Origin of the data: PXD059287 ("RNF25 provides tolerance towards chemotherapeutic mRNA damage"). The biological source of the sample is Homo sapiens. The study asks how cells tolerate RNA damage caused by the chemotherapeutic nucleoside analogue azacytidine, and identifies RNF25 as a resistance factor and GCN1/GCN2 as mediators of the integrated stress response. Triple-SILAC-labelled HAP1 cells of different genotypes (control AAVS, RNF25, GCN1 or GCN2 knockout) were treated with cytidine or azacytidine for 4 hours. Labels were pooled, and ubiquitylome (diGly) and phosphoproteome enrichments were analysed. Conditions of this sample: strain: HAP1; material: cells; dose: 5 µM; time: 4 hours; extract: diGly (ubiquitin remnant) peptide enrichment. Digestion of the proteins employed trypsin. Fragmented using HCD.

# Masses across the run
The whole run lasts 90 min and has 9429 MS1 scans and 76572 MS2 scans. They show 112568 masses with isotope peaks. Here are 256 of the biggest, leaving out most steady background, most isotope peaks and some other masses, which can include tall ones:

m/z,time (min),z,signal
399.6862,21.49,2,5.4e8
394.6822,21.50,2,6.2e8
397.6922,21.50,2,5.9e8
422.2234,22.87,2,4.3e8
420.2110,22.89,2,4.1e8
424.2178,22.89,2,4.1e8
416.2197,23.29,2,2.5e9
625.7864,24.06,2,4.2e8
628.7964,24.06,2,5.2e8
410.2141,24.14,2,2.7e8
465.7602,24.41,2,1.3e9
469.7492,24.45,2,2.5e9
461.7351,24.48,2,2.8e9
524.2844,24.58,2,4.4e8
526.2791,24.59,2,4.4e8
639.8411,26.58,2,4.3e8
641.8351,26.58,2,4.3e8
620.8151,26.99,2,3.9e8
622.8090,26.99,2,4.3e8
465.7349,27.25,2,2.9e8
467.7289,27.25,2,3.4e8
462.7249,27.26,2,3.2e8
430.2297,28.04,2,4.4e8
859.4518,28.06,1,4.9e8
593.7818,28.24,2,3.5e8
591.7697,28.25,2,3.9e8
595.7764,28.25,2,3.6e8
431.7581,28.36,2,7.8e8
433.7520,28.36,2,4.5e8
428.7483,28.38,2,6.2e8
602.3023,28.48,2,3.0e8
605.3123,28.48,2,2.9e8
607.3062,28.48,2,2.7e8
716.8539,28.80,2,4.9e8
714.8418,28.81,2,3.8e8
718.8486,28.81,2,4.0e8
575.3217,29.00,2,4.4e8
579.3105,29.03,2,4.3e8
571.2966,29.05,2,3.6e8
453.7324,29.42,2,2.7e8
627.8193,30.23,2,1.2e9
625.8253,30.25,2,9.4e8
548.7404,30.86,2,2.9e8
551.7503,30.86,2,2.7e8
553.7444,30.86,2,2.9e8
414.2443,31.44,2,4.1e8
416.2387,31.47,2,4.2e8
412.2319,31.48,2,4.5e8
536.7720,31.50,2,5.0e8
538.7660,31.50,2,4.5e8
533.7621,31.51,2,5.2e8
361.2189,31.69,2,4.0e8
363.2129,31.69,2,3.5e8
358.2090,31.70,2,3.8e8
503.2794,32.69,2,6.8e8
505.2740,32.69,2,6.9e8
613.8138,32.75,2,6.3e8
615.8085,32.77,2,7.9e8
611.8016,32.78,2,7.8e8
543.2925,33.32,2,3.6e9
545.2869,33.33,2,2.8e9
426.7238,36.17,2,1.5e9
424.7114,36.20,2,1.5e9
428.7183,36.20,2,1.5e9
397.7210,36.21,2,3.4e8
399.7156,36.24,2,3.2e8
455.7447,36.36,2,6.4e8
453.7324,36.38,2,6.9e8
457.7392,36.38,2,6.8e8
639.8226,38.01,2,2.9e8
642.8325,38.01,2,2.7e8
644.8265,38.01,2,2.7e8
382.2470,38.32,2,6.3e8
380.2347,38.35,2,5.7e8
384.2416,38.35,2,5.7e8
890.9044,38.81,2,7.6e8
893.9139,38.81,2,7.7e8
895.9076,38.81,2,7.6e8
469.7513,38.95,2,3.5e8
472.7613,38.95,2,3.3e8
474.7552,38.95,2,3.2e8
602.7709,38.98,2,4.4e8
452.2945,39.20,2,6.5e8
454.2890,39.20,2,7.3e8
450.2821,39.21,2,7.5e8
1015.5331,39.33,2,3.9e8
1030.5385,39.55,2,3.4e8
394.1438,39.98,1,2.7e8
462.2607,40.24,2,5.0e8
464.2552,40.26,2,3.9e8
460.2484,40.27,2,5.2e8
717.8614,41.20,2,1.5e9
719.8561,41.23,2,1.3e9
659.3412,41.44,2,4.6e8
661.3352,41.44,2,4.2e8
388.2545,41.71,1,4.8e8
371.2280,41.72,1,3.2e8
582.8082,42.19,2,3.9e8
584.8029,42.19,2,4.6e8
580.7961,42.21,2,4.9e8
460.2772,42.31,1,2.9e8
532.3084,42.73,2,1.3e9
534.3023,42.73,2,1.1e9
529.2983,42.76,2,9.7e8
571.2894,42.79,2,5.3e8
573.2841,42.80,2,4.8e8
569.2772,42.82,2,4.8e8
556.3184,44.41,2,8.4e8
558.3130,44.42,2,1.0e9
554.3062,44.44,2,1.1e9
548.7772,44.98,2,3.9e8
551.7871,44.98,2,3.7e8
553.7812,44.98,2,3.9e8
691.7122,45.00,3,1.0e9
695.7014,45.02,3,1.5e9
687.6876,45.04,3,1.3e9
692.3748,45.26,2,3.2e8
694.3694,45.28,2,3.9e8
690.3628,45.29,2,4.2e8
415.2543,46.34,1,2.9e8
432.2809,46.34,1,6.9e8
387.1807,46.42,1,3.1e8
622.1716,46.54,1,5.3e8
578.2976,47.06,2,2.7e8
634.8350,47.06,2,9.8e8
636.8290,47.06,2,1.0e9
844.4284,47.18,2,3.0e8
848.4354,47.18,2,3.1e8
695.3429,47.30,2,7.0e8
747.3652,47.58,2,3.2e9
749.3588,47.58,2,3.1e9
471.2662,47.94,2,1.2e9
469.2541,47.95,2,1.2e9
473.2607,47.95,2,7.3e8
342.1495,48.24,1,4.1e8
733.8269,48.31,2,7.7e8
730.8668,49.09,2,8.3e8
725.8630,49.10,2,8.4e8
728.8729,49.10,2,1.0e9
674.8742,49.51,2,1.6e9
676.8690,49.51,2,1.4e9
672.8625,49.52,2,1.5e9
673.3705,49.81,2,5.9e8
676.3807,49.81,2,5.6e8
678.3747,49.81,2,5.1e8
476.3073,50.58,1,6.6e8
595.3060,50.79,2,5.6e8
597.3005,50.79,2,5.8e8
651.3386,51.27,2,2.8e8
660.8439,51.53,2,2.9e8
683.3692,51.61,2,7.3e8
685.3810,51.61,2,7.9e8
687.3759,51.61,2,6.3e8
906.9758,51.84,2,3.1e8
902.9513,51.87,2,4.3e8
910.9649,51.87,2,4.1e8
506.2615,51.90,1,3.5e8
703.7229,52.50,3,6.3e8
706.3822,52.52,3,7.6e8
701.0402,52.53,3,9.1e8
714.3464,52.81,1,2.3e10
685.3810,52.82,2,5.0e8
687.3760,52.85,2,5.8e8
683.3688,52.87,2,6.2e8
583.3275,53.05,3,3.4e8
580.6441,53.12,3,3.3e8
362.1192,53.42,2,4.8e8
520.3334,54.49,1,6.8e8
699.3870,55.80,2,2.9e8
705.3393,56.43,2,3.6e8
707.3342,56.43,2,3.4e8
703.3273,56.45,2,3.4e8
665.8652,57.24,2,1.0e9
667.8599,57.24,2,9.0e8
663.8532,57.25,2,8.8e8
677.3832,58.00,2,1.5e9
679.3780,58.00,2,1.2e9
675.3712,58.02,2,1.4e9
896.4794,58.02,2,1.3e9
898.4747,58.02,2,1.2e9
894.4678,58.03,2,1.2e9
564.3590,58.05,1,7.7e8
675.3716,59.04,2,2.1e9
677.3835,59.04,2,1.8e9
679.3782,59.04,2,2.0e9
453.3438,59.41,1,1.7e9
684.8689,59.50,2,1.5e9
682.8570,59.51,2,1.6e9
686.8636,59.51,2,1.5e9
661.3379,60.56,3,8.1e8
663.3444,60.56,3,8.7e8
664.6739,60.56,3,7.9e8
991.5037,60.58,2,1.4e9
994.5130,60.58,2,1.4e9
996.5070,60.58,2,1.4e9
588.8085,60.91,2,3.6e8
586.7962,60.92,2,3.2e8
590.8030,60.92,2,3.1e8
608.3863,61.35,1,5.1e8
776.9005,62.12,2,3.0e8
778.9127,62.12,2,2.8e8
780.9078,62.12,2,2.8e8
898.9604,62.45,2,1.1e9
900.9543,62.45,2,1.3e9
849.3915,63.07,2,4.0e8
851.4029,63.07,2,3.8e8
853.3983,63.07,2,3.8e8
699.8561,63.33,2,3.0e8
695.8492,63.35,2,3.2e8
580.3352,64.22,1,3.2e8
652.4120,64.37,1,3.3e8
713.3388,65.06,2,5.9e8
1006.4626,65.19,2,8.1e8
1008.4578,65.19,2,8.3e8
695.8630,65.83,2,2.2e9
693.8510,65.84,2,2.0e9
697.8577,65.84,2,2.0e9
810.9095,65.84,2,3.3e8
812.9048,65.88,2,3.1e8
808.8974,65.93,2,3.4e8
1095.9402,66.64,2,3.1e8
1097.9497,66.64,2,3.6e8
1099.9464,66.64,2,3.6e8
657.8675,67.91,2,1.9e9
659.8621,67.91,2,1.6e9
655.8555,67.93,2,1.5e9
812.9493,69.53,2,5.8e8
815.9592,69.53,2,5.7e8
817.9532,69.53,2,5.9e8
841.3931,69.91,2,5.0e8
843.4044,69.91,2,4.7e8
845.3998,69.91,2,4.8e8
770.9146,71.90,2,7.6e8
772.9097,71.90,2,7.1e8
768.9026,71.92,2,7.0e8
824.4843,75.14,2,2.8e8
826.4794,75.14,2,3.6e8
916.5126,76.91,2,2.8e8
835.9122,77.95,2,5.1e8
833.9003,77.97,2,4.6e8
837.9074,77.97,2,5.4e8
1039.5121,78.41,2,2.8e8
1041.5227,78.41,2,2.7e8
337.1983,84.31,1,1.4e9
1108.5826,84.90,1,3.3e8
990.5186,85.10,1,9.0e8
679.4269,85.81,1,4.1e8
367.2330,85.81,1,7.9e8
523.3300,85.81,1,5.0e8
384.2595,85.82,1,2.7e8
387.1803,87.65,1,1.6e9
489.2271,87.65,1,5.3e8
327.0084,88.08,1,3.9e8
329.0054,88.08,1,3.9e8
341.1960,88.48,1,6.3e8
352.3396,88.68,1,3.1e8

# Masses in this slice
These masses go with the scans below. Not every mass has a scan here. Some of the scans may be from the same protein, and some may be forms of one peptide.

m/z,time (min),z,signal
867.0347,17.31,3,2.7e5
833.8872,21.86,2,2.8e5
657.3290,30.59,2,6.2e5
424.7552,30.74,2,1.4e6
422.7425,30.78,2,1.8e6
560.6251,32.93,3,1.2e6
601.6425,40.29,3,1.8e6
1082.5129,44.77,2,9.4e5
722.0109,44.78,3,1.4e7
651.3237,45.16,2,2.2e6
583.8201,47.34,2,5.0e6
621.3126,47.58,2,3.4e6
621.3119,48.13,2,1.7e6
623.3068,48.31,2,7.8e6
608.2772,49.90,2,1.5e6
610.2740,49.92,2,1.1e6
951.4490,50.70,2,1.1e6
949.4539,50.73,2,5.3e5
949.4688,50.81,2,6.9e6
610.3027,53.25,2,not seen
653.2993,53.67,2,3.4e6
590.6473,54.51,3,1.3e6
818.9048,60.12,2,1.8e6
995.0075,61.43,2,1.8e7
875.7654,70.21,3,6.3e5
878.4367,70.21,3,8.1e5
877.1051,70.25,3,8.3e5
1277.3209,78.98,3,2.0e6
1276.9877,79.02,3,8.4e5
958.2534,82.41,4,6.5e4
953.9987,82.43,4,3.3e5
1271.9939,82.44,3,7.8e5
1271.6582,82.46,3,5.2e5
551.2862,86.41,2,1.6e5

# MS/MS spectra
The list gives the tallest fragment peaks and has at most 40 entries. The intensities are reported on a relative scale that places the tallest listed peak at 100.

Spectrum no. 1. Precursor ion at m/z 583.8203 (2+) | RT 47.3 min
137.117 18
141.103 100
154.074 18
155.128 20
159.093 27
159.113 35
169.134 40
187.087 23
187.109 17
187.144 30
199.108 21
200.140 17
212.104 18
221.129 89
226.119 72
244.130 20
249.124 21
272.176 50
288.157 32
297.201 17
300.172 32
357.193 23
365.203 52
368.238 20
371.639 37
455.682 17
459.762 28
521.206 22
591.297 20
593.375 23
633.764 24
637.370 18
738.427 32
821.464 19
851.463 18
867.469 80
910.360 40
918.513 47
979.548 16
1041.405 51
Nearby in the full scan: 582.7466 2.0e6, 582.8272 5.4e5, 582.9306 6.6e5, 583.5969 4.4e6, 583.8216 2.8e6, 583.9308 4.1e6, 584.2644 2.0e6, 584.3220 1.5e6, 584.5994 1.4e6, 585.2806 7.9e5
Annotation: {"y8": 867.469, "a2": 272.176, "y7": 738.427, "b2": 300.172, "imm. W": 159.093, "y4": 368.238, "y1": 155.128, "y1-H2O": 137.117, "y3": 297.201}
Best candidate: LWEEQLAAAK[Label:13C(6)15N(2)]
Match confidence: 0.99
Alternative assignments: none close
Protein: Glucosidase 2 subunit beta (PRKCSH, P14314)

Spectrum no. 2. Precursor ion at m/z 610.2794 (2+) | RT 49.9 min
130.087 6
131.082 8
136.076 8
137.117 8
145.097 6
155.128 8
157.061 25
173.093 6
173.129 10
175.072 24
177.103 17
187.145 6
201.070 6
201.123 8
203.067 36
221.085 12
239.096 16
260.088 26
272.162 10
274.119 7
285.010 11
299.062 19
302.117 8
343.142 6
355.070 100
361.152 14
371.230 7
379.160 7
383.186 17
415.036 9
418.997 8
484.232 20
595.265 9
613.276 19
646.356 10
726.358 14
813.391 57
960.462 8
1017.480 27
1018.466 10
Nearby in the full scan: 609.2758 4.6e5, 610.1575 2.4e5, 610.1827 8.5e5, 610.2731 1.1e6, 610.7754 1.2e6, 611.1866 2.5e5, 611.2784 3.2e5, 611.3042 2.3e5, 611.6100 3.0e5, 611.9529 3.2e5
Annotation: {"y6": 813.391, "b2": 203.067, "y8": 1017.480, "b3": 260.088, "a2": 175.072, "y3": 484.232, "y4": 613.276, "y2": 383.186, "y5": 726.358, "internal SI-CO": 173.129, "y4-H2O": 595.265, "y1": 155.128, "y1-H2O": 137.117, "internal SI": 201.123, "y7": 960.462}
Best candidate: SDGFSIETC[+125.0477]K[+8.0142]
Match confidence: 0.90
Alternative assignments: none close
Protein: Calpain-2 catalytic subunit (CAPN2, P17655)

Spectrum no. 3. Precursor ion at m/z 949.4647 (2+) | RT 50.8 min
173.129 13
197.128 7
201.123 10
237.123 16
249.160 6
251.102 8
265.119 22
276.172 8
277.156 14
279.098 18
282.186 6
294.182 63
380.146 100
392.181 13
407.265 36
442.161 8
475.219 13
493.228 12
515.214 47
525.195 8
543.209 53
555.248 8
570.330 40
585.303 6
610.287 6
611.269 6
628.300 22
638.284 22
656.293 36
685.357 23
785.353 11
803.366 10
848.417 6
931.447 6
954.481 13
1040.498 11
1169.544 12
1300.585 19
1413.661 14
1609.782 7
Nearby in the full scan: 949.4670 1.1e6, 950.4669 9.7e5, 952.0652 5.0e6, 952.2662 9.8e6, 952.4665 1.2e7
Annotation: {"a2": 173.129, "y8": 954.481, "b2": 201.123}
Best candidate: TVEEEDQIFLDGQENK[Label:2H(4)]
Match confidence: 0.30
Alternative assignments: none close
Protein: Nuclear envelope pore membrane protein POM 121 (POM121, Q96HA1) (or a close relative), if the peptide is right

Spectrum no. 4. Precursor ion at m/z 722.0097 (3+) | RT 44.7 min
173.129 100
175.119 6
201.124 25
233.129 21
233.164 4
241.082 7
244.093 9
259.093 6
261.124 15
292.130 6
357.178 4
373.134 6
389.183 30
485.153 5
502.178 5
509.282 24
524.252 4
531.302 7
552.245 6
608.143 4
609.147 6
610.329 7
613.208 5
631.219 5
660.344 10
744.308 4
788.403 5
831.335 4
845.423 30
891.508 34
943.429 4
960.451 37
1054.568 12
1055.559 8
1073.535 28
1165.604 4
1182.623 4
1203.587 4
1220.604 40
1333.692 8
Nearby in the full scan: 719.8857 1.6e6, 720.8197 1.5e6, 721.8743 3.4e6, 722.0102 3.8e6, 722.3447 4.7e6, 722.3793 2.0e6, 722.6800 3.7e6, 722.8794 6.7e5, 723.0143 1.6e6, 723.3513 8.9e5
Annotation: {"a2": 173.129, "y9": 1220.604, "y7": 960.451, "y6": 845.423, "y8": 1073.535, "b2": 201.124, "y4": 660.344, "internal DQ": 244.093, "y10": 1333.692, "y3": 531.302, "internal EE-H2O": 241.082, "internal EDQ": 373.134, "y1": 175.119, "internal EE": 259.093, "internal EEDQ": 502.178, "y5": 788.403, "b7": 831.335, "y7-NH3": 943.429, "y9-NH3": 1203.587, "internal DQI": 357.178}
Best candidate: TVEEEDQIFLDGQENK[GG]R
Match confidence: 0.99
Alternative assignments: none close
Protein: Nuclear envelope pore membrane protein POM 121 (POM121, Q96HA1) (or a close relative)

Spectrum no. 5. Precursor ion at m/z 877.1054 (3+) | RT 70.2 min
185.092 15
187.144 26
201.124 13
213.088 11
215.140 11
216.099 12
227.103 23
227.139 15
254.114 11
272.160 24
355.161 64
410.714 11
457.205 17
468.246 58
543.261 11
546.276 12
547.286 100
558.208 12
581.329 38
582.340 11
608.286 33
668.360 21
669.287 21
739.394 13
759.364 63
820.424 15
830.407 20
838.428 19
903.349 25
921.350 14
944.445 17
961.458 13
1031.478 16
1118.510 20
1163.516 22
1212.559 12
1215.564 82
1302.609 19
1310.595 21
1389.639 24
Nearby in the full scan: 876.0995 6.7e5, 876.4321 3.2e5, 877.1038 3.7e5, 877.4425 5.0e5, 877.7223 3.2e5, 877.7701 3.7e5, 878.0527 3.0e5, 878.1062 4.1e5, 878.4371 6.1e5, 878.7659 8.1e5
Annotation: {"y4": 547.286, "y11": 1215.564, "internal PEQ": 355.161, "y6": 759.364, "internal IPEQ": 468.246, "internal PEQII": 581.329, "y11 2+": 608.286, "internal TL-CO": 187.144, "y13": 1389.639, "b3": 272.160, "internal PE": 227.103, "internal PEQIIS": 668.360, "y10": 1118.510, "y7": 830.407, "y12": 1302.609, "y8": 944.445, "internal PSSNA": 457.205, "y9": 1031.478, "internal SP": 185.092, "b7": 739.394, "internal IS": 201.124, "internal TL": 215.140, "internal PD": 213.088}
Best candidate: SAIPEQIISSTLSSPSSNAPDPC[+125.0477]AK[+4.0251]
Match confidence: 0.90
Alternative assignments: none close
Protein: Nuclear envelope pore membrane protein POM 121 (POM121, Q96HA1) (or a close relative)

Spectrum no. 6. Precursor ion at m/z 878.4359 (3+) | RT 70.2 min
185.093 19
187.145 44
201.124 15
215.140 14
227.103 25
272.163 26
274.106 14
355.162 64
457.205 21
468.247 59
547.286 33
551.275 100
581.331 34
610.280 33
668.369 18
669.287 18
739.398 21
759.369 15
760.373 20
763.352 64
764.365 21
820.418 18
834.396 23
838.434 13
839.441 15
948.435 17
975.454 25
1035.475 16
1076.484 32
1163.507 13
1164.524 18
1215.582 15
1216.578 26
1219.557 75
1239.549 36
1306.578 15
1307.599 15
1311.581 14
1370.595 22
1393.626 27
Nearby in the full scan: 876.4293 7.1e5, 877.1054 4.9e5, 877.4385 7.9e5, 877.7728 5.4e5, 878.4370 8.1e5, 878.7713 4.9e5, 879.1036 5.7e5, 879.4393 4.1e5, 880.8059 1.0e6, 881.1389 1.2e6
Relative to scan 5, the neutral mass is about 3.99 Da heavier. The peaks in common include scan 5's b3 and b7. Moved by the same mass: scan 5's y4 to 551.275, y6 to 763.352, y7 to 834.396, y8 to 948.435, y9 to 1035.475.
Annotation: {"y4": 551.275, "y11": 1219.557, "internal PEQ": 355.162, "y6": 763.352, "internal IPEQ": 468.247, "internal PEQII": 581.331, "y11 2+": 610.280, "y13": 1393.626, "b3": 272.163, "y7": 834.396, "internal PSSNA": 457.205, "b7": 739.398, "y8": 948.435, "y9": 1035.475, "y12": 1306.578}
Best candidate: SAIPEQIISSTLSSPSSNAPDPC[+125.0477]AK[+8.0142]
Match confidence: 0.90
Alternative assignments: none close
Protein: Nuclear envelope pore membrane protein POM 121 (POM121, Q96HA1) (or a close relative)

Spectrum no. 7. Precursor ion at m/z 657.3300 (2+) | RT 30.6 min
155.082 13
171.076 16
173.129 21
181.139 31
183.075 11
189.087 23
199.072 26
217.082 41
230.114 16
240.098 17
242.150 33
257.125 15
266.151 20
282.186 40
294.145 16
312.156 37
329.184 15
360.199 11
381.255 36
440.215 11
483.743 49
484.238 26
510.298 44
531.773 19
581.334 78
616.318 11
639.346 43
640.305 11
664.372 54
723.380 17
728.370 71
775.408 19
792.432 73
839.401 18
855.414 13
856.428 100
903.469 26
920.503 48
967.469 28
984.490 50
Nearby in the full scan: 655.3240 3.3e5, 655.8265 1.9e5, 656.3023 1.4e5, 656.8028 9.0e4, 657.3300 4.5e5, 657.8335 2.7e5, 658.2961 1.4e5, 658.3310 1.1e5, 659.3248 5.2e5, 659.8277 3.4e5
Annotation: {"y7": 856.428, "y5": 581.334, "y7-CH4SO": 792.432, "y6": 728.370, "y6-CH4SO": 664.372, "y8": 984.490, "y8-H2O 2+": 483.743, "y4": 510.298, "b2": 217.082, "y2": 282.186, "b3-H2O": 312.156, "y3": 381.255, "internal LQ": 242.150, "y1": 181.139, "y8-NH3": 967.469, "b2-H2O": 199.072, "y8-NH3 2+": 484.238, "a2": 189.087, "y7-NH3": 839.401, "internal SLQ": 329.184, "internal QQ": 257.125, "b4-H2O": 440.215}
Best candidate: ESLQQM[Oxidation]AEVTR[Label:13C(6)]
Match confidence: 0.99
Alternative assignments: none close
Protein: Glucosidase 2 subunit beta (PRKCSH, P14314)

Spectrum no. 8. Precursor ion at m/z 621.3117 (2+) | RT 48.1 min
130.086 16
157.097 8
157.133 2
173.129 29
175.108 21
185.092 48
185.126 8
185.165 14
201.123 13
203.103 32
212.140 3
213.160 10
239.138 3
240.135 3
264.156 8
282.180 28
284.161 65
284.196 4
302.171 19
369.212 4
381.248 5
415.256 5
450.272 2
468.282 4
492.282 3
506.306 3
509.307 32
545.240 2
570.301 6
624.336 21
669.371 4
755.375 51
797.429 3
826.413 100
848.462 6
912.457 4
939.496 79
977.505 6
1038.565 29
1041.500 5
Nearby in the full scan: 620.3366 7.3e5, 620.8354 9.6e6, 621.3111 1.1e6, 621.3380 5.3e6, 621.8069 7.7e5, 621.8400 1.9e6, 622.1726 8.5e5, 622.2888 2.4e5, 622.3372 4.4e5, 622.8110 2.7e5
Annotation: {"a2": 173.129, "a3": 302.171, "b2": 201.123, "y8-CH4SO": 977.505, "y7-CH4SO": 848.462, "y4": 570.301, "y8": 1041.500, "y5": 669.371, "y7": 912.457, "y6": 797.429, "y4-CH4SO": 506.306}
Best candidate: SLEDQVEM[Oxidation]LR[Label:13C(6)]
Match confidence: 0.85
Alternative assignments: none close
Protein: Glucosidase 2 subunit beta (PRKCSH, P14314)

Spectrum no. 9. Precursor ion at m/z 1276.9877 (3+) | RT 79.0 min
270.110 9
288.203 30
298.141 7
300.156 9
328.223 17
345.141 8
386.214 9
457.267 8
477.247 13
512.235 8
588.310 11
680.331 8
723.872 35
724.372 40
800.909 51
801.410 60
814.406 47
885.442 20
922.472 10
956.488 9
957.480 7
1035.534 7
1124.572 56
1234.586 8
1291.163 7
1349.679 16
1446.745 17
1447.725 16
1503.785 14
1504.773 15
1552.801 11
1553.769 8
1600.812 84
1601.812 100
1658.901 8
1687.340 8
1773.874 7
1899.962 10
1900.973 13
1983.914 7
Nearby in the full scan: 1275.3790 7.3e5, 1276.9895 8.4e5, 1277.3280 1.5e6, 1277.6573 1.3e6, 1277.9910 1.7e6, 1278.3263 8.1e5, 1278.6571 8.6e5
Annotation: {"y16 13C": 1601.812, "y16": 1600.812, "y16 2+ 13C": 801.410, "y11": 1124.572, "y16 2+": 800.909, "y7": 814.406, "y14 2+ 13C": 724.372, "y14 2+": 723.872, "y2": 288.203, "y8": 885.442, "b3": 328.223, "y14": 1446.745, "y13": 1349.679, "y18 13C": 1900.973, "internal PGPPQ": 477.247, "y5": 588.310, "y18": 1899.962, "y9": 956.488, "internal GPD": 270.110, "internal LEG": 300.156, "b4": 457.267, "internal PAE": 298.141}
Best candidate: TLLEGPDPAELLLM[Oxidation]GSYLGK[GG]PGPPQPAAAPEGQDLR
Match confidence: 0.90
Alternative assignments: none close
Protein: Nuclear envelope pore membrane protein POM 121 (POM121, Q96HA1)

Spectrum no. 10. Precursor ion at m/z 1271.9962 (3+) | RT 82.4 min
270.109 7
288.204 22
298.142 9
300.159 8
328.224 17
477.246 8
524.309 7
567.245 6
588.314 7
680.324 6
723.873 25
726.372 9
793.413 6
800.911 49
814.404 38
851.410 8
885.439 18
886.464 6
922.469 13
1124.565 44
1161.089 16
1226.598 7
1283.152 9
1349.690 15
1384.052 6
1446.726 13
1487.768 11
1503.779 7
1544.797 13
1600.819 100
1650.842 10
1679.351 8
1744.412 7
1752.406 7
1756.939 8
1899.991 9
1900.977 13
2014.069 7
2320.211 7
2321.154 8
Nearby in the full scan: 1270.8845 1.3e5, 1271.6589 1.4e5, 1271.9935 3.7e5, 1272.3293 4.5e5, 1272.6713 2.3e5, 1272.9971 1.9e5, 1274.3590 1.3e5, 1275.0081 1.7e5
Annotation: {"y16": 1600.819, "y16 2+": 800.911, "y11": 1124.565, "y7": 814.404, "y14 2+": 723.873, "y2": 288.204, "y8": 885.439, "b3": 328.224, "y13": 1349.690, "y14": 1446.726, "internal PAE": 298.142, "y18": 1899.991, "b7": 726.372, "internal LEG": 300.159, "internal PGPPQ": 477.246, "internal PAELL": 524.309, "internal GPD": 270.109, "y22": 2320.211, "y5": 588.314, "y15": 1503.779}
Best candidate: TLLEGPDPAELLLMGSYLGK[GG]PGPPQPAAAPEGQDLR at M+1
Match confidence: 0.90
Alternative assignments: none close
Protein: Nuclear envelope pore membrane protein POM 121 (POM121, Q96HA1)

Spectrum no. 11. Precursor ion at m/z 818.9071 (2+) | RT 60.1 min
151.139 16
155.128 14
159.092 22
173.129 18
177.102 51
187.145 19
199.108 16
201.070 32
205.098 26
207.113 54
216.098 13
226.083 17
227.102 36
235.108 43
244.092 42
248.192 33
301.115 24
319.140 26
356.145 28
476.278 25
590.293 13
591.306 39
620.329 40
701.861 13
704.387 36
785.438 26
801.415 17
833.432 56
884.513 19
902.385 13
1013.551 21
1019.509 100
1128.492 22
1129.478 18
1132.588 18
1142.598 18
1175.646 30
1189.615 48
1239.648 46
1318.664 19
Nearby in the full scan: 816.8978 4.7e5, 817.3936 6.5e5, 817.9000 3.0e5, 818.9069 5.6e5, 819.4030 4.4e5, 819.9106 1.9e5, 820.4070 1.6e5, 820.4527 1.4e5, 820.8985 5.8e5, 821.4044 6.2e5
Annotation: {"y8": 1019.509, "y7": 833.432, "a2": 177.102, "y10": 1189.615, "internal NE": 244.092, "y5": 591.306, "y6": 704.387, "y2": 248.192, "b3": 319.140, "b2": 205.098, "y4": 476.278, "internal NEG": 301.115, "imm. W": 159.092, "y11": 1318.664, "y9": 1132.588, "internal NE-H2O": 226.083, "y1": 151.139, "internal NE-CO": 216.098}
Best candidate: GFNEGLWEIDNNPK[Label:2H(4)]
Match confidence: 0.90
Alternative assignments: none close
Protein: PC4 and SFRS1-interacting protein (PSIP1, O75475)

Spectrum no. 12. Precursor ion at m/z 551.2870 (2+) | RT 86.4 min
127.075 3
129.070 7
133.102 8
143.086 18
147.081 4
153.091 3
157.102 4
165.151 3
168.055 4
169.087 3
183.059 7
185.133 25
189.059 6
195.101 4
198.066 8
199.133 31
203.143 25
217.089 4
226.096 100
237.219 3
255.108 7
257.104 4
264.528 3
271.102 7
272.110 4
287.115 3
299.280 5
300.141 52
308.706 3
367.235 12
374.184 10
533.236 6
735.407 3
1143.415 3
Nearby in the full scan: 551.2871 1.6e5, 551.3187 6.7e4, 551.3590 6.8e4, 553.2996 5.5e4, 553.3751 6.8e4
Annotation: none made
Best candidate: none found

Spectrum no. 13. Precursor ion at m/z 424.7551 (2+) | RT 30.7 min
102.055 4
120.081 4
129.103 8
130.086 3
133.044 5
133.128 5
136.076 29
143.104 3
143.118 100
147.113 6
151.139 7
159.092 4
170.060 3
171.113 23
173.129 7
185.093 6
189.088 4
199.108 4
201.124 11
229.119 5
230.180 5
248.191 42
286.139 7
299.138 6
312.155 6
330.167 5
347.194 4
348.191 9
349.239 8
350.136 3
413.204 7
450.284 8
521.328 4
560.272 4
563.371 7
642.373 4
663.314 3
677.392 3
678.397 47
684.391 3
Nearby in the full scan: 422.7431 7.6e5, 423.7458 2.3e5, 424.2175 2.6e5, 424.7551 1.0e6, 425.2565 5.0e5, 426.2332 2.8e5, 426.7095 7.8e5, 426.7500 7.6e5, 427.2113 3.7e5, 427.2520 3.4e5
Annotation: {"a2": 143.118, "y6": 678.397, "y2": 248.191, "b2": 171.113, "internal DI-CO": 201.124, "y3": 349.239, "y4": 450.284, "y5": 563.371, "y1": 151.139, "b3": 286.139, "internal DIT-H2O": 312.155, "y2-H2O": 230.180, "internal DI": 229.119, "y1-H2O": 133.128, "internal DIT": 330.167, "internal TP": 199.108}
Best candidate: AVDITTPK[Label:2H(4)]
Match confidence: 0.99
Alternative assignments: none close
Protein: PC4 and SFRS1-interacting protein (PSIP1, O75475)

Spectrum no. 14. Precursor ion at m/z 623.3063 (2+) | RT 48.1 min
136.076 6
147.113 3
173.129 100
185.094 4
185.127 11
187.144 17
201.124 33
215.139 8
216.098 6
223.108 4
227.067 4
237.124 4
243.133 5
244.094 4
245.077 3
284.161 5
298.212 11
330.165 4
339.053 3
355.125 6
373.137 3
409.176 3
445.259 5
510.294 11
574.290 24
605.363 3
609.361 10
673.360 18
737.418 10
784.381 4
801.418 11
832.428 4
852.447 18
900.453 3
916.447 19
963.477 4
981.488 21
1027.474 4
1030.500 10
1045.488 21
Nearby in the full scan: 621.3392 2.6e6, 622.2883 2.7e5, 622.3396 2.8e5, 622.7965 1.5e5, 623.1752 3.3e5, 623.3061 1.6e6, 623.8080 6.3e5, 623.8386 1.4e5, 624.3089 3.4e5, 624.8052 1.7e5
Against scan 8, the neutral mass is about 3.99 Da heavier. Recurring here: scan 8's b2. Shifted by that mass: that scan's y4 to 574.290, y5 to 673.360, y6 to 801.418, y7 to 916.447, y8 to 1045.488.
Annotation: {"a2": 173.129, "b2": 201.124, "y4": 574.290, "y8-CH4SO": 981.488, "y8": 1045.488, "y7": 916.447, "y7-CH4SO": 852.447, "y5": 673.360, "y6": 801.418, "y4-CH4SO": 510.294, "y2": 298.212, "y1": 185.127, "y6-CH4SO": 737.418, "y5-CH4SO": 609.361, "internal LE-CO": 215.139, "internal EDQ-H2O": 355.125, "internal DQ-CO": 216.098, "internal LE": 243.133, "internal DQ": 244.094, "b3": 330.165, "internal ED-H2O": 227.067, "y8-H2O": 1027.474, "internal EDQ": 373.137, "internal ED": 245.077}
Best candidate: SLEDQVEM[Oxidation]LR[Label:13C(6)15N(4)]
Match confidence: 0.99
Alternative assignments: none close
Protein: Glucosidase 2 subunit beta (PRKCSH, P14314)

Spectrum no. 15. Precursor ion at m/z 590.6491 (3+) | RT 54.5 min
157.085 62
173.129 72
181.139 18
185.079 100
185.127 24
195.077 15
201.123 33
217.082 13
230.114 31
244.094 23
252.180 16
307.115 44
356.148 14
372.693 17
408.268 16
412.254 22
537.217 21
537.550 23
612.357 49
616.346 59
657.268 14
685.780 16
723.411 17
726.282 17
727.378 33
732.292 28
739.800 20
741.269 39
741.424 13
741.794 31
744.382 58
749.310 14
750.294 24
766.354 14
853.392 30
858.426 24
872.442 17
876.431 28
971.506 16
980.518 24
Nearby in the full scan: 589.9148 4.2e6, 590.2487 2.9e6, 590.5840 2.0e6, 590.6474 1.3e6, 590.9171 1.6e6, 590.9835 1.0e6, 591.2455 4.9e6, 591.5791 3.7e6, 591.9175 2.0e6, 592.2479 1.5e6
Annotation: {"y6": 744.382, "y7": 858.426, "b2": 244.094, "y6 2+": 372.693, "y8": 971.506}
Best candidate: DQSLK[GG]ILNPEEIEK
Match confidence: 0.90
Alternative assignments: none close
Protein: Proteasome subunit alpha type-7 (PSMA7, O14818)

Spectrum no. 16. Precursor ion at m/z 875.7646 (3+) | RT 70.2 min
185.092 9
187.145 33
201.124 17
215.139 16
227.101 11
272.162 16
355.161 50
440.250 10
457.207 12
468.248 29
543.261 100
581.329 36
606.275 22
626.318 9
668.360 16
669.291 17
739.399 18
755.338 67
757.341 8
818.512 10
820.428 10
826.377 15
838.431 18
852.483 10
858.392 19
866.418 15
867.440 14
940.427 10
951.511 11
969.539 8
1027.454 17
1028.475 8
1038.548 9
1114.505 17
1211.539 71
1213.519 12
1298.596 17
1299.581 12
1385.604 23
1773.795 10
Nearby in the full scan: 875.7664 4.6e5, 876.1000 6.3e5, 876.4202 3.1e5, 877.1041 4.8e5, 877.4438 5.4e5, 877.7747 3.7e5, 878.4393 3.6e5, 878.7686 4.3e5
Relative to scan 5, this peptide measures about 4.02 Da lighter. The peaks in common include that scan's b3 and b7. Shifted by that mass: that scan's y4 to 543.261, y6 to 755.338, y7 to 826.377, y8 to 940.427, y9 to 1027.454.
Annotation: {"y4": 543.261, "y11": 1211.539, "y6": 755.338, "internal PEQ": 355.161, "internal PEQII": 581.329, "internal TL-CO": 187.145, "internal IPEQ": 468.248, "y13": 1385.604, "y11 2+": 606.275, "b7": 739.399, "y9": 1027.454, "y2-NH3": 201.124, "b3": 272.162, "internal PEQIIS": 668.360, "internal TL": 215.139, "y7": 826.377, "internal PSSNA": 457.207, "internal PE": 227.101, "y8": 940.427, "y17": 1773.795, "b8": 852.483, "b6": 626.318, "internal SP": 185.092}
Best candidate: SAIPEQIISSTLSSPSSNAPDPC[+125.0477]AK
Match confidence: 0.90
Alternative assignments: none close
Protein: Nuclear envelope pore membrane protein POM 121 (POM121, Q96HA1) (or a close relative)

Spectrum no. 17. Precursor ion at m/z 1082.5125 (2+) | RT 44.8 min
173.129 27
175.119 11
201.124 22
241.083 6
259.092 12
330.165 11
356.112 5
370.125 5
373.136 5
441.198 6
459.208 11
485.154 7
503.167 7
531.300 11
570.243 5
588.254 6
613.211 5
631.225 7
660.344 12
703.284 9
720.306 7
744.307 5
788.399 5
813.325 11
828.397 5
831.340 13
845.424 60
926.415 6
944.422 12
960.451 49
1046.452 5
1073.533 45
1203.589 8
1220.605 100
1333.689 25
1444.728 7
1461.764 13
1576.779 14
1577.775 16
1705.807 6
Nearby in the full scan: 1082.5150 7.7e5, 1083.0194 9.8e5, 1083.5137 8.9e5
Same neutral mass as scan 4, in a different charge state and at about the same time. Recurring here: that scan's y3, y4, y5, y6, y7, y8, y9 and y10.
Annotation: {"y9": 1220.605, "y6": 845.424, "y7": 960.451, "y8": 1073.533, "a2": 173.129, "y10": 1333.689, "b2": 201.124, "y12 13C": 1577.775, "y12": 1576.779, "b7": 831.340, "y11": 1461.764, "b8": 944.422, "y4": 660.344, "internal EE": 259.092, "y1": 175.119, "b7-H2O": 813.325, "b3": 330.165, "b4": 459.208, "y3": 531.300, "b6": 703.284, "y9-NH3": 1203.589, "internal EEED": 503.167, "y11-NH3": 1444.728, "b8-H2O": 926.415, "internal EE-H2O": 241.083, "y13": 1705.807, "b5": 588.254, "b4-H2O": 441.198, "internal EDQ": 373.136, "b5-H2O": 570.243, "y6-NH3": 828.397, "y5": 788.399}
Best candidate: TVEEEDQIFLDGQENK[GG]R
Match confidence: 0.99
Alternative assignments: none close
Protein: Nuclear envelope pore membrane protein POM 121 (POM121, Q96HA1) (or a close relative)

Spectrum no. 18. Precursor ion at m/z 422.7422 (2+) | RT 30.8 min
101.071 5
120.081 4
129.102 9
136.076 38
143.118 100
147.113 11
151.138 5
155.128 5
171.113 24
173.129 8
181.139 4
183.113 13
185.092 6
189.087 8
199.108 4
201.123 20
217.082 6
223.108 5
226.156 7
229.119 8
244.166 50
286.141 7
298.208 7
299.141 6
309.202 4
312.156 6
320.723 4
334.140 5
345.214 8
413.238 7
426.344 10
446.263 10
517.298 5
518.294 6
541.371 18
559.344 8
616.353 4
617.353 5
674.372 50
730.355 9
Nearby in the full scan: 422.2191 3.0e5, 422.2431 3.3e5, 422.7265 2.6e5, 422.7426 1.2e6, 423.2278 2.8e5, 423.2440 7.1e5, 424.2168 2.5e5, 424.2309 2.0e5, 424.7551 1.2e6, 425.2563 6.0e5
Compared with scan 13, this peptide measures about 4.03 Da lighter. The peaks in common include scan 13's b2 and b3. Shifted by that mass: that scan's y1 to 147.113, y2 to 244.166, y3 to 345.214, y4 to 446.263, y5 to 559.344.
Annotation: {"a2": 143.118, "y2": 244.166, "y6": 674.372, "b2": 171.113, "internal DI-CO": 201.123, "y1": 147.113, "y4": 446.263, "y1-H2O": 129.102, "y3": 345.214, "y5": 559.344, "internal DI": 229.119, "b3": 286.141, "internal ITTP": 413.238, "y2-H2O": 226.156, "internal TP": 199.108}
Best candidate: AVDITTPK
Match confidence: 0.99
Alternative assignments: none close
Protein: PC4 and SFRS1-interacting protein (PSIP1, O75475)

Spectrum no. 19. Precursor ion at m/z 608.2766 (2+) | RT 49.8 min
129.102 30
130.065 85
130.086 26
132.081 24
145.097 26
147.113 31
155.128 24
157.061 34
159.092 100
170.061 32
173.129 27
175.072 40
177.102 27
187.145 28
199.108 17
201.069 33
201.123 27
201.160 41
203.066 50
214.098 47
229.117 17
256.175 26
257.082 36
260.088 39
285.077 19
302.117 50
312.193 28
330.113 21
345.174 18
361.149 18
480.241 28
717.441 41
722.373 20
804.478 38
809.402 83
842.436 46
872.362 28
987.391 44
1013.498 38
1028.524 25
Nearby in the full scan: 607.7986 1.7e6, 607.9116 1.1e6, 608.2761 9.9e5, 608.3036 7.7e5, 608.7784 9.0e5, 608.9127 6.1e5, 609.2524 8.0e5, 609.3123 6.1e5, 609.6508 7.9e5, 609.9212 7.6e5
Against scan 2, this peptide measures about 4.01 Da lighter. Shared peaks include that scan's b2 and b3. Shifted by that mass: that scan's y6 to 809.402, y8 to 1013.498.
Annotation: {"y6": 809.402, "b2": 203.066, "a2": 175.072, "b3": 260.088, "y8": 1013.498, "y3": 480.241, "y5": 722.373}
Best candidate: SDGFSIETC[+125.0477]K[+4.0251]
Match confidence: 0.65
Alternative assignments: none close
Protein: Calpain-2 catalytic subunit (CAPN2, P17655), if the peptide is right

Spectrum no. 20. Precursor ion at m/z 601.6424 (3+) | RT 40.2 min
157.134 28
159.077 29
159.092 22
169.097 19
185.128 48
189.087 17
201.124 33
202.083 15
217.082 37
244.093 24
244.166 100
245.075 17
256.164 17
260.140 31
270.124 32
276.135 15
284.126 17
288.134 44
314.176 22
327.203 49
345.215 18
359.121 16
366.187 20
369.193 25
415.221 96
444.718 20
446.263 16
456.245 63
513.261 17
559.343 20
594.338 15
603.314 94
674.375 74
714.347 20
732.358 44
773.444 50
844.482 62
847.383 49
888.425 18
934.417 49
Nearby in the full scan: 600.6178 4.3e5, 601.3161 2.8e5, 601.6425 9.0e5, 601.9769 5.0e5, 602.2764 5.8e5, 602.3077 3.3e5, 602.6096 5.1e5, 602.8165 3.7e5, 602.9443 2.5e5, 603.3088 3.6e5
Compared with scan 18, this peptide measures about 958.44 Da heavier. Recurring here: that scan's y2, y3, y4, y5 and y6.
Annotation: {"y2": 244.166, "y6": 674.375, "y8": 844.482, "y7": 773.444, "y3-H2O": 327.203, "b2": 159.077, "y5": 559.343, "y3": 345.215, "y4": 446.263, "internal NED": 359.121, "y10 2+": 594.338}
Best candidate: ASNEDVTK[GG]AVDITTPK
Match confidence: 0.99
Alternative assignments: none close
Protein: PC4 and SFRS1-interacting protein (PSIP1, O75475)

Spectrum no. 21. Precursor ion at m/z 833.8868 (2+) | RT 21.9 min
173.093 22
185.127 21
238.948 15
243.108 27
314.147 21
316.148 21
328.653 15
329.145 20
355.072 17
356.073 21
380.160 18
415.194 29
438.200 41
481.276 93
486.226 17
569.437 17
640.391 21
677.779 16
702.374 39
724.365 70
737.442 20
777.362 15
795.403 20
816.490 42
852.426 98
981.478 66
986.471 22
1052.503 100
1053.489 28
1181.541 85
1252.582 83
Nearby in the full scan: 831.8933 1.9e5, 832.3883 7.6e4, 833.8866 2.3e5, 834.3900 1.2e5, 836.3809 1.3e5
Annotation: {"y12": 1052.503, "y10": 852.426, "y5": 481.276, "y13": 1181.541, "y14": 1252.582, "y8": 724.365, "y11": 981.478, "b5": 415.194, "internal GGQ": 243.108, "b2": 173.093, "internal AGGQ": 314.147, "y1": 185.127, "internal QAE": 329.145, "y9": 795.403, "b6": 486.226}
Best candidate: TAGGQAEAEGAGGEPGAAR[Label:13C(6)15N(4)]
Match confidence: 0.99
Alternative assignments: none close
Protein: Nucleotide sugar transporter SLC35D2 (SLC35D2, Q76EJ3)

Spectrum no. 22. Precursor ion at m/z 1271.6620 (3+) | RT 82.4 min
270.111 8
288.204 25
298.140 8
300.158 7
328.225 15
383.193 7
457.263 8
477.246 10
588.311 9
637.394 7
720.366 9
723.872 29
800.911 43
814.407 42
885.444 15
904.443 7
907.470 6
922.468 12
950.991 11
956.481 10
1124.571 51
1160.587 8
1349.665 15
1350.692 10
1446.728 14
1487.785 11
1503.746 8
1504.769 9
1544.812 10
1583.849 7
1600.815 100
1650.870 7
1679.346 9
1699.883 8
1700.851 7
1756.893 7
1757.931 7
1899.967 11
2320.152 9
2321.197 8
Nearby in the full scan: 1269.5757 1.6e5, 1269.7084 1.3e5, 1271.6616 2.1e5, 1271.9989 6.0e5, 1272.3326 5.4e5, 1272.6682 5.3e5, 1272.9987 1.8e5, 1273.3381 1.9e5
Relative to scan 9, this peptide measures about 15.98 Da lighter. Recurring here: scan 9's y8, y9, y11, y14, y14 2+, y16, y16 2+ and y18.
Annotation: {"y16": 1600.815, "y11": 1124.571, "y16 2+": 800.911, "y7": 814.407, "y14 2+": 723.872, "y2": 288.204, "b3": 328.225, "y8": 885.444, "y14": 1446.728, "y18": 1899.967, "internal PGPPQ": 477.246, "y9": 956.481, "y22": 2320.152, "y5": 588.311, "internal PAE": 298.140, "b4": 457.263, "y15": 1503.746, "internal GPD": 270.111, "y22 2+": 1160.587, "internal LEG": 300.158, "internal PAELLL": 637.394}
Best candidate: TLLEGPDPAELLLMGSYLGK[GG]PGPPQPAAAPEGQDLR
Match confidence: 0.90
Alternative assignments: none close
Protein: Nuclear envelope pore membrane protein POM 121 (POM121, Q96HA1)

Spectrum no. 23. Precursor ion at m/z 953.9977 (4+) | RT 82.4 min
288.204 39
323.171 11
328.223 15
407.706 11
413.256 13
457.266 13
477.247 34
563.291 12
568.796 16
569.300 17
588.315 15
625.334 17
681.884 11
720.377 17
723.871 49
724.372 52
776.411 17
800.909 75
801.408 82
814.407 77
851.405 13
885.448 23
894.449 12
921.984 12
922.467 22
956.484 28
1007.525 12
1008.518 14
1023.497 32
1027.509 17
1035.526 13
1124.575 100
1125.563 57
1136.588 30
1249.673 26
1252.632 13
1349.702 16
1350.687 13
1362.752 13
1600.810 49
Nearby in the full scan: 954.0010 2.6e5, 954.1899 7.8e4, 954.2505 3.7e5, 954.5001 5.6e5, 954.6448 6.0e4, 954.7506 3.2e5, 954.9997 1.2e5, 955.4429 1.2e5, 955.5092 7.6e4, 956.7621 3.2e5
The same neutral mass as scan 22, at another charge and at about the same time. Recurring here: that scan's y5, y7, y8, y9, y11, y14 2+, y16 and y16 2+.
Annotation: {"y11": 1124.575, "y16 2+ 13C": 801.408, "y7": 814.407, "y16 2+": 800.909, "y14 2+ 13C": 724.372, "y16": 1600.810, "y14 2+": 723.871, "y2": 288.204, "internal PGPPQ": 477.247, "b10": 1023.497, "b11": 1136.588, "y9": 956.484, "b12": 1249.673, "y8": 885.448, "y10": 1027.509, "y13": 1349.702, "b3": 328.223, "y5": 588.315, "b4": 457.266, "y12": 1252.632, "b13": 1362.752, "y17 2+": 921.984, "b9": 894.449, "internal PPQ": 323.171, "y7 2+": 407.706}
Best candidate: TLLEGPDPAELLLMGSYLGK[GG]PGPPQPAAAPEGQDLR
Match confidence: 0.99
Alternative assignments: none close
Protein: Nuclear envelope pore membrane protein POM 121 (POM121, Q96HA1)

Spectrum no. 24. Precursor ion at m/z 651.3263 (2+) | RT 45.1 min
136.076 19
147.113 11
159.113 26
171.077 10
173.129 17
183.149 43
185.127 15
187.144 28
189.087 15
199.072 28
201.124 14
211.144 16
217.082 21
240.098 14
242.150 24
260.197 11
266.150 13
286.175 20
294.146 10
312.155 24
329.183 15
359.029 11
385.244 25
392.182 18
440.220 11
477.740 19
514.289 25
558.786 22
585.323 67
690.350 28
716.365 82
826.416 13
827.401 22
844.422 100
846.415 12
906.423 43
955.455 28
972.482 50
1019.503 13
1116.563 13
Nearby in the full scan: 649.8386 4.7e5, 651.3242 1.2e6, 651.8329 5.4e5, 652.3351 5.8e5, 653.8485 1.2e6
Compared with scan 7, this peptide measures about 12.01 Da lighter. Recurring here: that scan's b2. Shifted by that mass: scan 7's y6 to 716.365, y7 to 844.422, y8 to 972.482.
Annotation: {"y7": 844.422, "y6": 716.365, "y5": 585.323, "y8": 972.482, "b2-H2O": 199.072, "y8-NH3": 955.455, "y3": 385.244, "y4": 514.289, "internal LQ": 242.150, "b3-H2O": 312.155, "y7-NH3": 827.401, "b2": 217.082, "y2": 286.175, "y8-H2O 2+": 477.740, "internal SL-CO": 173.129, "y1": 185.127, "a2": 189.087, "internal SLQ": 329.183, "internal SL": 201.124, "y7-H2O": 826.416}
Best candidate: ESLQQMAEVTR[Label:13C(6)15N(4)]
Match confidence: 0.99
Alternative assignments: none close
Protein: Glucosidase 2 subunit beta (PRKCSH, P14314)

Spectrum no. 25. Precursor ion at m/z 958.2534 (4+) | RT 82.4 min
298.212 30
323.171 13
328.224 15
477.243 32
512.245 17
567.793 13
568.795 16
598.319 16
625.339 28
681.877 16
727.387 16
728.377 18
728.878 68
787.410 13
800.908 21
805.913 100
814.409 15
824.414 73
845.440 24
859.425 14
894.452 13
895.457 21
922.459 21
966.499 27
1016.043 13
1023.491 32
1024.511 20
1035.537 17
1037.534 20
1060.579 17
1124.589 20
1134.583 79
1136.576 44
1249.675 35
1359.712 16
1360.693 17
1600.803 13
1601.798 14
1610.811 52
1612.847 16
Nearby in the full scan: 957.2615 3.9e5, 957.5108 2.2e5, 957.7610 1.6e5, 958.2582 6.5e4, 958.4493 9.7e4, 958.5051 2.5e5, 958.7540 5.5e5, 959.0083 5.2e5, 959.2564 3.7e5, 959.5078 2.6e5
Annotation: {"b11": 1136.576, "b12": 1249.675, "b10": 1023.491, "b9 13C": 895.457, "y16 2+": 800.908, "y11": 1124.589, "y7": 814.409, "b3": 328.224, "y16 13C": 1601.798, "b9": 894.452, "y16": 1600.803}
Best candidate: TLLEGPDPAELLLM[Oxidation]GSYLGK[GG]PGPPQPAAAPEGQDLR at M+1
Match confidence: 0.60
Alternative assignments: none close
Protein: Nuclear envelope pore membrane protein POM 121 (POM121, Q96HA1), if the peptide is right

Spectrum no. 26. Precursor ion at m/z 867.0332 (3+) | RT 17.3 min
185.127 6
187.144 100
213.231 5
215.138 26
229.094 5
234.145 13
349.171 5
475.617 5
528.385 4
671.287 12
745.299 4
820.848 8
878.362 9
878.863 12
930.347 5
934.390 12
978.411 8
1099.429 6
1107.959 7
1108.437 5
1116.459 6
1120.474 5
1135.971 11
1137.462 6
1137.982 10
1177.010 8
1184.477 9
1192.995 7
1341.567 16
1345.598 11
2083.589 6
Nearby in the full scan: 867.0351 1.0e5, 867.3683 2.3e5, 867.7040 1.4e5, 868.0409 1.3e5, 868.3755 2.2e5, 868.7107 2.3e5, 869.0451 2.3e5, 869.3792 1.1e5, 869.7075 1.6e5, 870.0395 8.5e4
Annotation: {"a2": 187.144, "b2": 215.138, "y12": 1341.567, "y2": 234.145, "y16 2+ 13C": 878.863, "y12 2+": 671.287, "y22 2+": 1135.971, "y23-NH3 2+": 1184.477, "y16 2+": 878.362, "y15 2+": 820.848, "y23 2+": 1192.995, "y10-NH3": 1099.429, "y10": 1116.459, "internal NGG": 229.094, "y3": 349.171}
Best candidate: TLNGGSDAQDGNQPQHNGESNEDSK
Match confidence: 0.90
Alternative assignments: none close
Protein: PC4 and SFRS1-interacting protein (PSIP1, O75475)

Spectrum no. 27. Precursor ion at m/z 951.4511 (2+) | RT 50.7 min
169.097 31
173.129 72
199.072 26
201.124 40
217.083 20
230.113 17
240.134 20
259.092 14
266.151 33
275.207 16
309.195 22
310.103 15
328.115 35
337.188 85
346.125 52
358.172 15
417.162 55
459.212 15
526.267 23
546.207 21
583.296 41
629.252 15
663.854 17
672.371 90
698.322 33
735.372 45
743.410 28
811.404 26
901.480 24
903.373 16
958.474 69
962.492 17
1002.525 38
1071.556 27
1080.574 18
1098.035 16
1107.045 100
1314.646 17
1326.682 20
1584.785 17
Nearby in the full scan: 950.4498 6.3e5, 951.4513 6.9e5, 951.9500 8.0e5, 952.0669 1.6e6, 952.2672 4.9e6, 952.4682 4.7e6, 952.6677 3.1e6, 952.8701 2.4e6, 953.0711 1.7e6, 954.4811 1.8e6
Against scan 4, the neutral mass is about 262.12 Da lighter. Shared peaks include scan 4's b2. Moved by the same mass: scan 4's y6 to 583.296 (y5 here), y7 to 698.322 (y6 here), y8 to 811.404 (y7 here), y9 to 958.474 (y8 here), y10 to 1071.556 (y9 here).
Annotation: {"a2": 173.129, "y8": 958.474, "y5": 583.296, "b2": 201.124, "y6": 698.322, "y9": 1071.556, "y7": 811.404, "y4": 526.267, "y11": 1314.646, "b4": 459.212}
Best candidate: TVEEEDQIFLDGQENK[Label:13C(6)15N(2)]
Match confidence: 0.99
Alternative assignments: none close
Protein: Nuclear envelope pore membrane protein POM 121 (POM121, Q96HA1) (or a close relative)

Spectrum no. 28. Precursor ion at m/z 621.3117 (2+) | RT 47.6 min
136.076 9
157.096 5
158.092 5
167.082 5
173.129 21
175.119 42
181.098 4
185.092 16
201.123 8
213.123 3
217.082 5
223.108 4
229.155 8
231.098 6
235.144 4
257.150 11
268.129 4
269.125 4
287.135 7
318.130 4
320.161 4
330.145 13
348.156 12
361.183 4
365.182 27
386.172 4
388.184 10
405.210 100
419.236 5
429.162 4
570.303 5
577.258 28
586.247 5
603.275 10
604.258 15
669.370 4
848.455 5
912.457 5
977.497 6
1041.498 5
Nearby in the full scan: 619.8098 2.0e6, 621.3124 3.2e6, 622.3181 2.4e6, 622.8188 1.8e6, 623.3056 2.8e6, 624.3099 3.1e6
The same precursor as scan 8. Recurring here: that scan's b2, y4, y5, y7 and y8.
Annotation: {"a2": 173.129, "b2": 201.123, "y8-CH4SO": 977.497, "y4": 570.303, "y7-CH4SO": 848.455, "y7": 912.457, "y8": 1041.498, "y5": 669.370}
Best candidate: SLEDQVEM[Oxidation]LR[Label:13C(6)]
Match confidence: 0.65
Alternative assignments: none close
Protein: Glucosidase 2 subunit beta (PRKCSH, P14314), if the peptide is right

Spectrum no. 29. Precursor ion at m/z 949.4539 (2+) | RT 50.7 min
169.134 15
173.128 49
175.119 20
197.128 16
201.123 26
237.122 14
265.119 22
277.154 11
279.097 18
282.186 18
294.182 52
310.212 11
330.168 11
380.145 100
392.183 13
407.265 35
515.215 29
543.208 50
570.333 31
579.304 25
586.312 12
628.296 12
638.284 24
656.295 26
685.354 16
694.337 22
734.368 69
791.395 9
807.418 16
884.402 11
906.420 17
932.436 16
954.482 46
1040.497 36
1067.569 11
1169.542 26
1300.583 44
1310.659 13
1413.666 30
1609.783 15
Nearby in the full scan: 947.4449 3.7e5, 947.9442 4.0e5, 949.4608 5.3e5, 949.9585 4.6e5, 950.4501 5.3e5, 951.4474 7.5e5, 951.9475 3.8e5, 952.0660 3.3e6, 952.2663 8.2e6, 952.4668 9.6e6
Against scan 27, this peptide measures about 3.99 Da lighter. Shared peaks include scan 27's b2. Moved by the same mass: that scan's y5 to 579.304, y6 to 694.337, y7 to 807.418, y8 to 954.482, y9 to 1067.569.
Annotation: {"a2": 173.128, "y8": 954.482, "b2": 201.123, "y5": 579.304, "y6": 694.337, "y7": 807.418, "y11": 1310.659, "b3": 330.168, "y9": 1067.569}
Best candidate: TVEEEDQIFLDGQENK[Label:2H(4)]
Match confidence: 0.99
Alternative assignments: none close
Protein: Nuclear envelope pore membrane protein POM 121 (POM121, Q96HA1) (or a close relative)

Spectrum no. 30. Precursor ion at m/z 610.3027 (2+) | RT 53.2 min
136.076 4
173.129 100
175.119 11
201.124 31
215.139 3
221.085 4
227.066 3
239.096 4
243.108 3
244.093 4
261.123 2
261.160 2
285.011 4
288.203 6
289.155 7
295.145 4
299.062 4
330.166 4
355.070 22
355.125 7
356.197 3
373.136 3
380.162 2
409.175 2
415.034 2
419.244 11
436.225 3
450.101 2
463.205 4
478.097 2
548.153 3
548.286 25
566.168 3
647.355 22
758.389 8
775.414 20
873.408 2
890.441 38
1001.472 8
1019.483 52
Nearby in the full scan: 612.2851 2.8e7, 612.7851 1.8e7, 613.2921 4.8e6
Relative to scan 8, the neutral mass is about 22.02 Da lighter. Recurring here: that scan's b2. Moved by the same mass: that scan's y4 to 548.286, y5 to 647.355, y6 to 775.414, y7 to 890.441, y8 to 1019.483.
Annotation: {"a2": 173.129, "y8": 1019.483, "y7": 890.441, "b2": 201.124, "y4": 548.286, "y5": 647.355, "y6": 775.414, "y3": 419.244, "y1": 175.119, "y8-H2O": 1001.472, "y6-NH3": 758.389, "internal EDQ-H2O": 355.125, "y2": 288.203, "b3": 330.166, "internal DQ": 244.093, "internal EDQ": 373.136, "y7-NH3": 873.408}
Best candidate: SLEDQVEMLR
Match confidence: 0.99
Alternative assignments: none close
Protein: Glucosidase 2 subunit beta (PRKCSH, P14314)

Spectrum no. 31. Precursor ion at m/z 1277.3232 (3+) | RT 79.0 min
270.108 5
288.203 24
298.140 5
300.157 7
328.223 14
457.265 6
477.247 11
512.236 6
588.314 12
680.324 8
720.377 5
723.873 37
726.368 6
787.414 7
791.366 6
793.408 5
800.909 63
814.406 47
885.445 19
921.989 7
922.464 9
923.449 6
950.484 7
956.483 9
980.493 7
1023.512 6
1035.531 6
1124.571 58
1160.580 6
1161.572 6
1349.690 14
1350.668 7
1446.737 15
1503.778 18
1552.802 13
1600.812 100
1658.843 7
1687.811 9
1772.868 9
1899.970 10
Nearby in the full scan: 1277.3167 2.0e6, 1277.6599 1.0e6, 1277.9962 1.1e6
Annotation: {"y16": 1600.812, "y16 2+": 800.909, "y11": 1124.571, "y7": 814.406, "y14 2+": 723.873, "y2": 288.203, "y8": 885.445, "y14": 1446.737, "y13": 1349.690, "b3": 328.223, "y5": 588.314, "internal PGPPQ": 477.247, "y18": 1899.970, "y9": 956.483, "y18 2+": 950.484, "internal LEG": 300.157, "b4": 457.265, "y22 2+": 1160.580, "b7": 726.368, "internal GPD": 270.108, "internal PAE": 298.140}
Best candidate: TLLEGPDPAELLLM[Oxidation]GSYLGK[GG]PGPPQPAAAPEGQDLR at M+1
Match confidence: 0.90
Alternative assignments: none close
Protein: Nuclear envelope pore membrane protein POM 121 (POM121, Q96HA1)

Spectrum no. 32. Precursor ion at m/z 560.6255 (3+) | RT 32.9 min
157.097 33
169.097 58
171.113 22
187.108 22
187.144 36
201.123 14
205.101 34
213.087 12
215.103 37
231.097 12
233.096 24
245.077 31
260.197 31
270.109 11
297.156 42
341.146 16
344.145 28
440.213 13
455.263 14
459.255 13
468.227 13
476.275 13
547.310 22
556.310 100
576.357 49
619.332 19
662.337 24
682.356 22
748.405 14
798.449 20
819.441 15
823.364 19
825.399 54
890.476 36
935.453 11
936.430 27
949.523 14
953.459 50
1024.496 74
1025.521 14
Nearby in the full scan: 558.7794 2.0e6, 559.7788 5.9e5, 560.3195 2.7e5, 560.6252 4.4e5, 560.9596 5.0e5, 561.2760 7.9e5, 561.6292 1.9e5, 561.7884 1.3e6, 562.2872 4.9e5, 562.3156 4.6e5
Annotation: {"y5": 556.310, "b2": 215.103, "b3": 344.145, "internal PDGAVK[GG]": 682.356, "a2": 187.108, "y6": 798.449, "y11 2+": 619.332, "internal PDGA": 341.146, "y4": 459.255, "internal PDGAV": 440.213, "internal PDG": 270.109}
Best candidate: VDEVPDGAVK[GG]PPTNK
Match confidence: 0.90
Alternative assignments: none close
Protein: PC4 and SFRS1-interacting protein (PSIP1, O75475)

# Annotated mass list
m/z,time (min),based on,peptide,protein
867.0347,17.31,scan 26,TLNGGSDAQDGNQPQHNGESNEDSK,PSIP1
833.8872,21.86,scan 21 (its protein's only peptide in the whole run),TAGGQAEAEGAGGEPGAAR[Label:13C(6)15N(4)],SLC35D2 (rests on one peptide)
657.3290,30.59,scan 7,ESLQQM[Oxidation]AEVTR[Label:13C(6)],PRKCSH
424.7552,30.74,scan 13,AVDITTPK[Label:2H(4)],PSIP1
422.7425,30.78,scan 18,AVDITTPK,PSIP1
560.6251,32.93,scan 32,VDEVPDGAVK[GG]PPTNK,PSIP1
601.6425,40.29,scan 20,ASNEDVTK[GG]AVDITTPK,PSIP1
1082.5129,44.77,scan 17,TVEEEDQIFLDGQENK[GG]R,POM121 (or a close relative)
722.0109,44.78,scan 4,TVEEEDQIFLDGQENK[GG]R,POM121 (or a close relative)
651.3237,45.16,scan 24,ESLQQMAEVTR[Label:13C(6)15N(4)],PRKCSH
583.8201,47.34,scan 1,LWEEQLAAAK[Label:13C(6)15N(2)],PRKCSH
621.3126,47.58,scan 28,SLEDQVEM[Oxidation]LR[Label:13C(6)] (uncertain),"PRKCSH, if the peptide is right"
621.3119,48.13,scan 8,SLEDQVEM[Oxidation]LR[Label:13C(6)],PRKCSH
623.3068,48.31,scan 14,SLEDQVEM[Oxidation]LR[Label:13C(6)15N(4)],PRKCSH
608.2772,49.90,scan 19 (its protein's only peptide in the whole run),SDGFSIETC[+125.0477]K[+4.0251] (uncertain),"CAPN2, if the peptide is right (rests on one peptide)"
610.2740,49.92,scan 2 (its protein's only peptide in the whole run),SDGFSIETC[+125.0477]K[+8.0142],CAPN2 (rests on one peptide)
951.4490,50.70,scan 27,TVEEEDQIFLDGQENK[Label:13C(6)15N(2)],POM121 (or a close relative)
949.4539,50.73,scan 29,TVEEEDQIFLDGQENK[Label:2H(4)],POM121 (or a close relative)
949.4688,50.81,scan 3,TVEEEDQIFLDGQENK[Label:2H(4)] (only a guess),"POM121 (or a close relative), if the peptide is right"
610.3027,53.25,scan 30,SLEDQVEMLR,PRKCSH
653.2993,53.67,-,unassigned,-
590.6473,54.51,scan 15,DQSLK[GG]ILNPEEIEK,PSMA7
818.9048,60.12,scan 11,GFNEGLWEIDNNPK[Label:2H(4)],PSIP1
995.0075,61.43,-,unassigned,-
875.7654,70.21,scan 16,SAIPEQIISSTLSSPSSNAPDPC[+125.0477]AK,POM121 (or a close relative)
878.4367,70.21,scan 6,SAIPEQIISSTLSSPSSNAPDPC[+125.0477]AK[+8.0142],POM121 (or a close relative)
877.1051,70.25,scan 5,SAIPEQIISSTLSSPSSNAPDPC[+125.0477]AK[+4.0251],POM121 (or a close relative)
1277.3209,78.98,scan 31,TLLEGPDPAELLLM[Oxidation]GSYLGK[GG]PGPPQPAAAPEGQDLR at M+1,POM121
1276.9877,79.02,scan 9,TLLEGPDPAELLLM[Oxidation]GSYLGK[GG]PGPPQPAAAPEGQDLR,POM121
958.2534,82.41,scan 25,TLLEGPDPAELLLM[Oxidation]GSYLGK[GG]PGPPQPAAAPEGQDLR at M+1 (uncertain),"POM121, if the peptide is right"
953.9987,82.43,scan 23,TLLEGPDPAELLLMGSYLGK[GG]PGPPQPAAAPEGQDLR,POM121
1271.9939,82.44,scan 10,TLLEGPDPAELLLMGSYLGK[GG]PGPPQPAAAPEGQDLR at M+1,POM121
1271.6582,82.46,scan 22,TLLEGPDPAELLLMGSYLGK[GG]PGPPQPAAAPEGQDLR,POM121
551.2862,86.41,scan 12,unassigned,-

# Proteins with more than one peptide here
- Scans 1, 7, 8, 14, 24 and 30: 3 peptides of Glucosidase 2 subunit beta (PRKCSH, P14314). These scans cover residues 125-135, 168-177 and 197-206 of its 528 residues. Scan 28 may belong here too.
- Scans 4, 5, 6, 9, 10, 16, 17, 22, 23, 27, 29 and 31: 4 peptides of Nuclear envelope pore membrane protein POM 121 (POM121, Q96HA1). These scans cover residues 124-159, 285-309 and 324-340 of its 1249 residues. 3 of the peptides could also come from a close relative. Scans 3 and 25 may belong here too.
- Scans 11, 13, 18, 20, 26 and 32: 5 peptides of PC4 and SFRS1-interacting protein (PSIP1, O75475). These scans cover residues 25-39, 76-89, 128-143 and 477-501 of its 530 residues.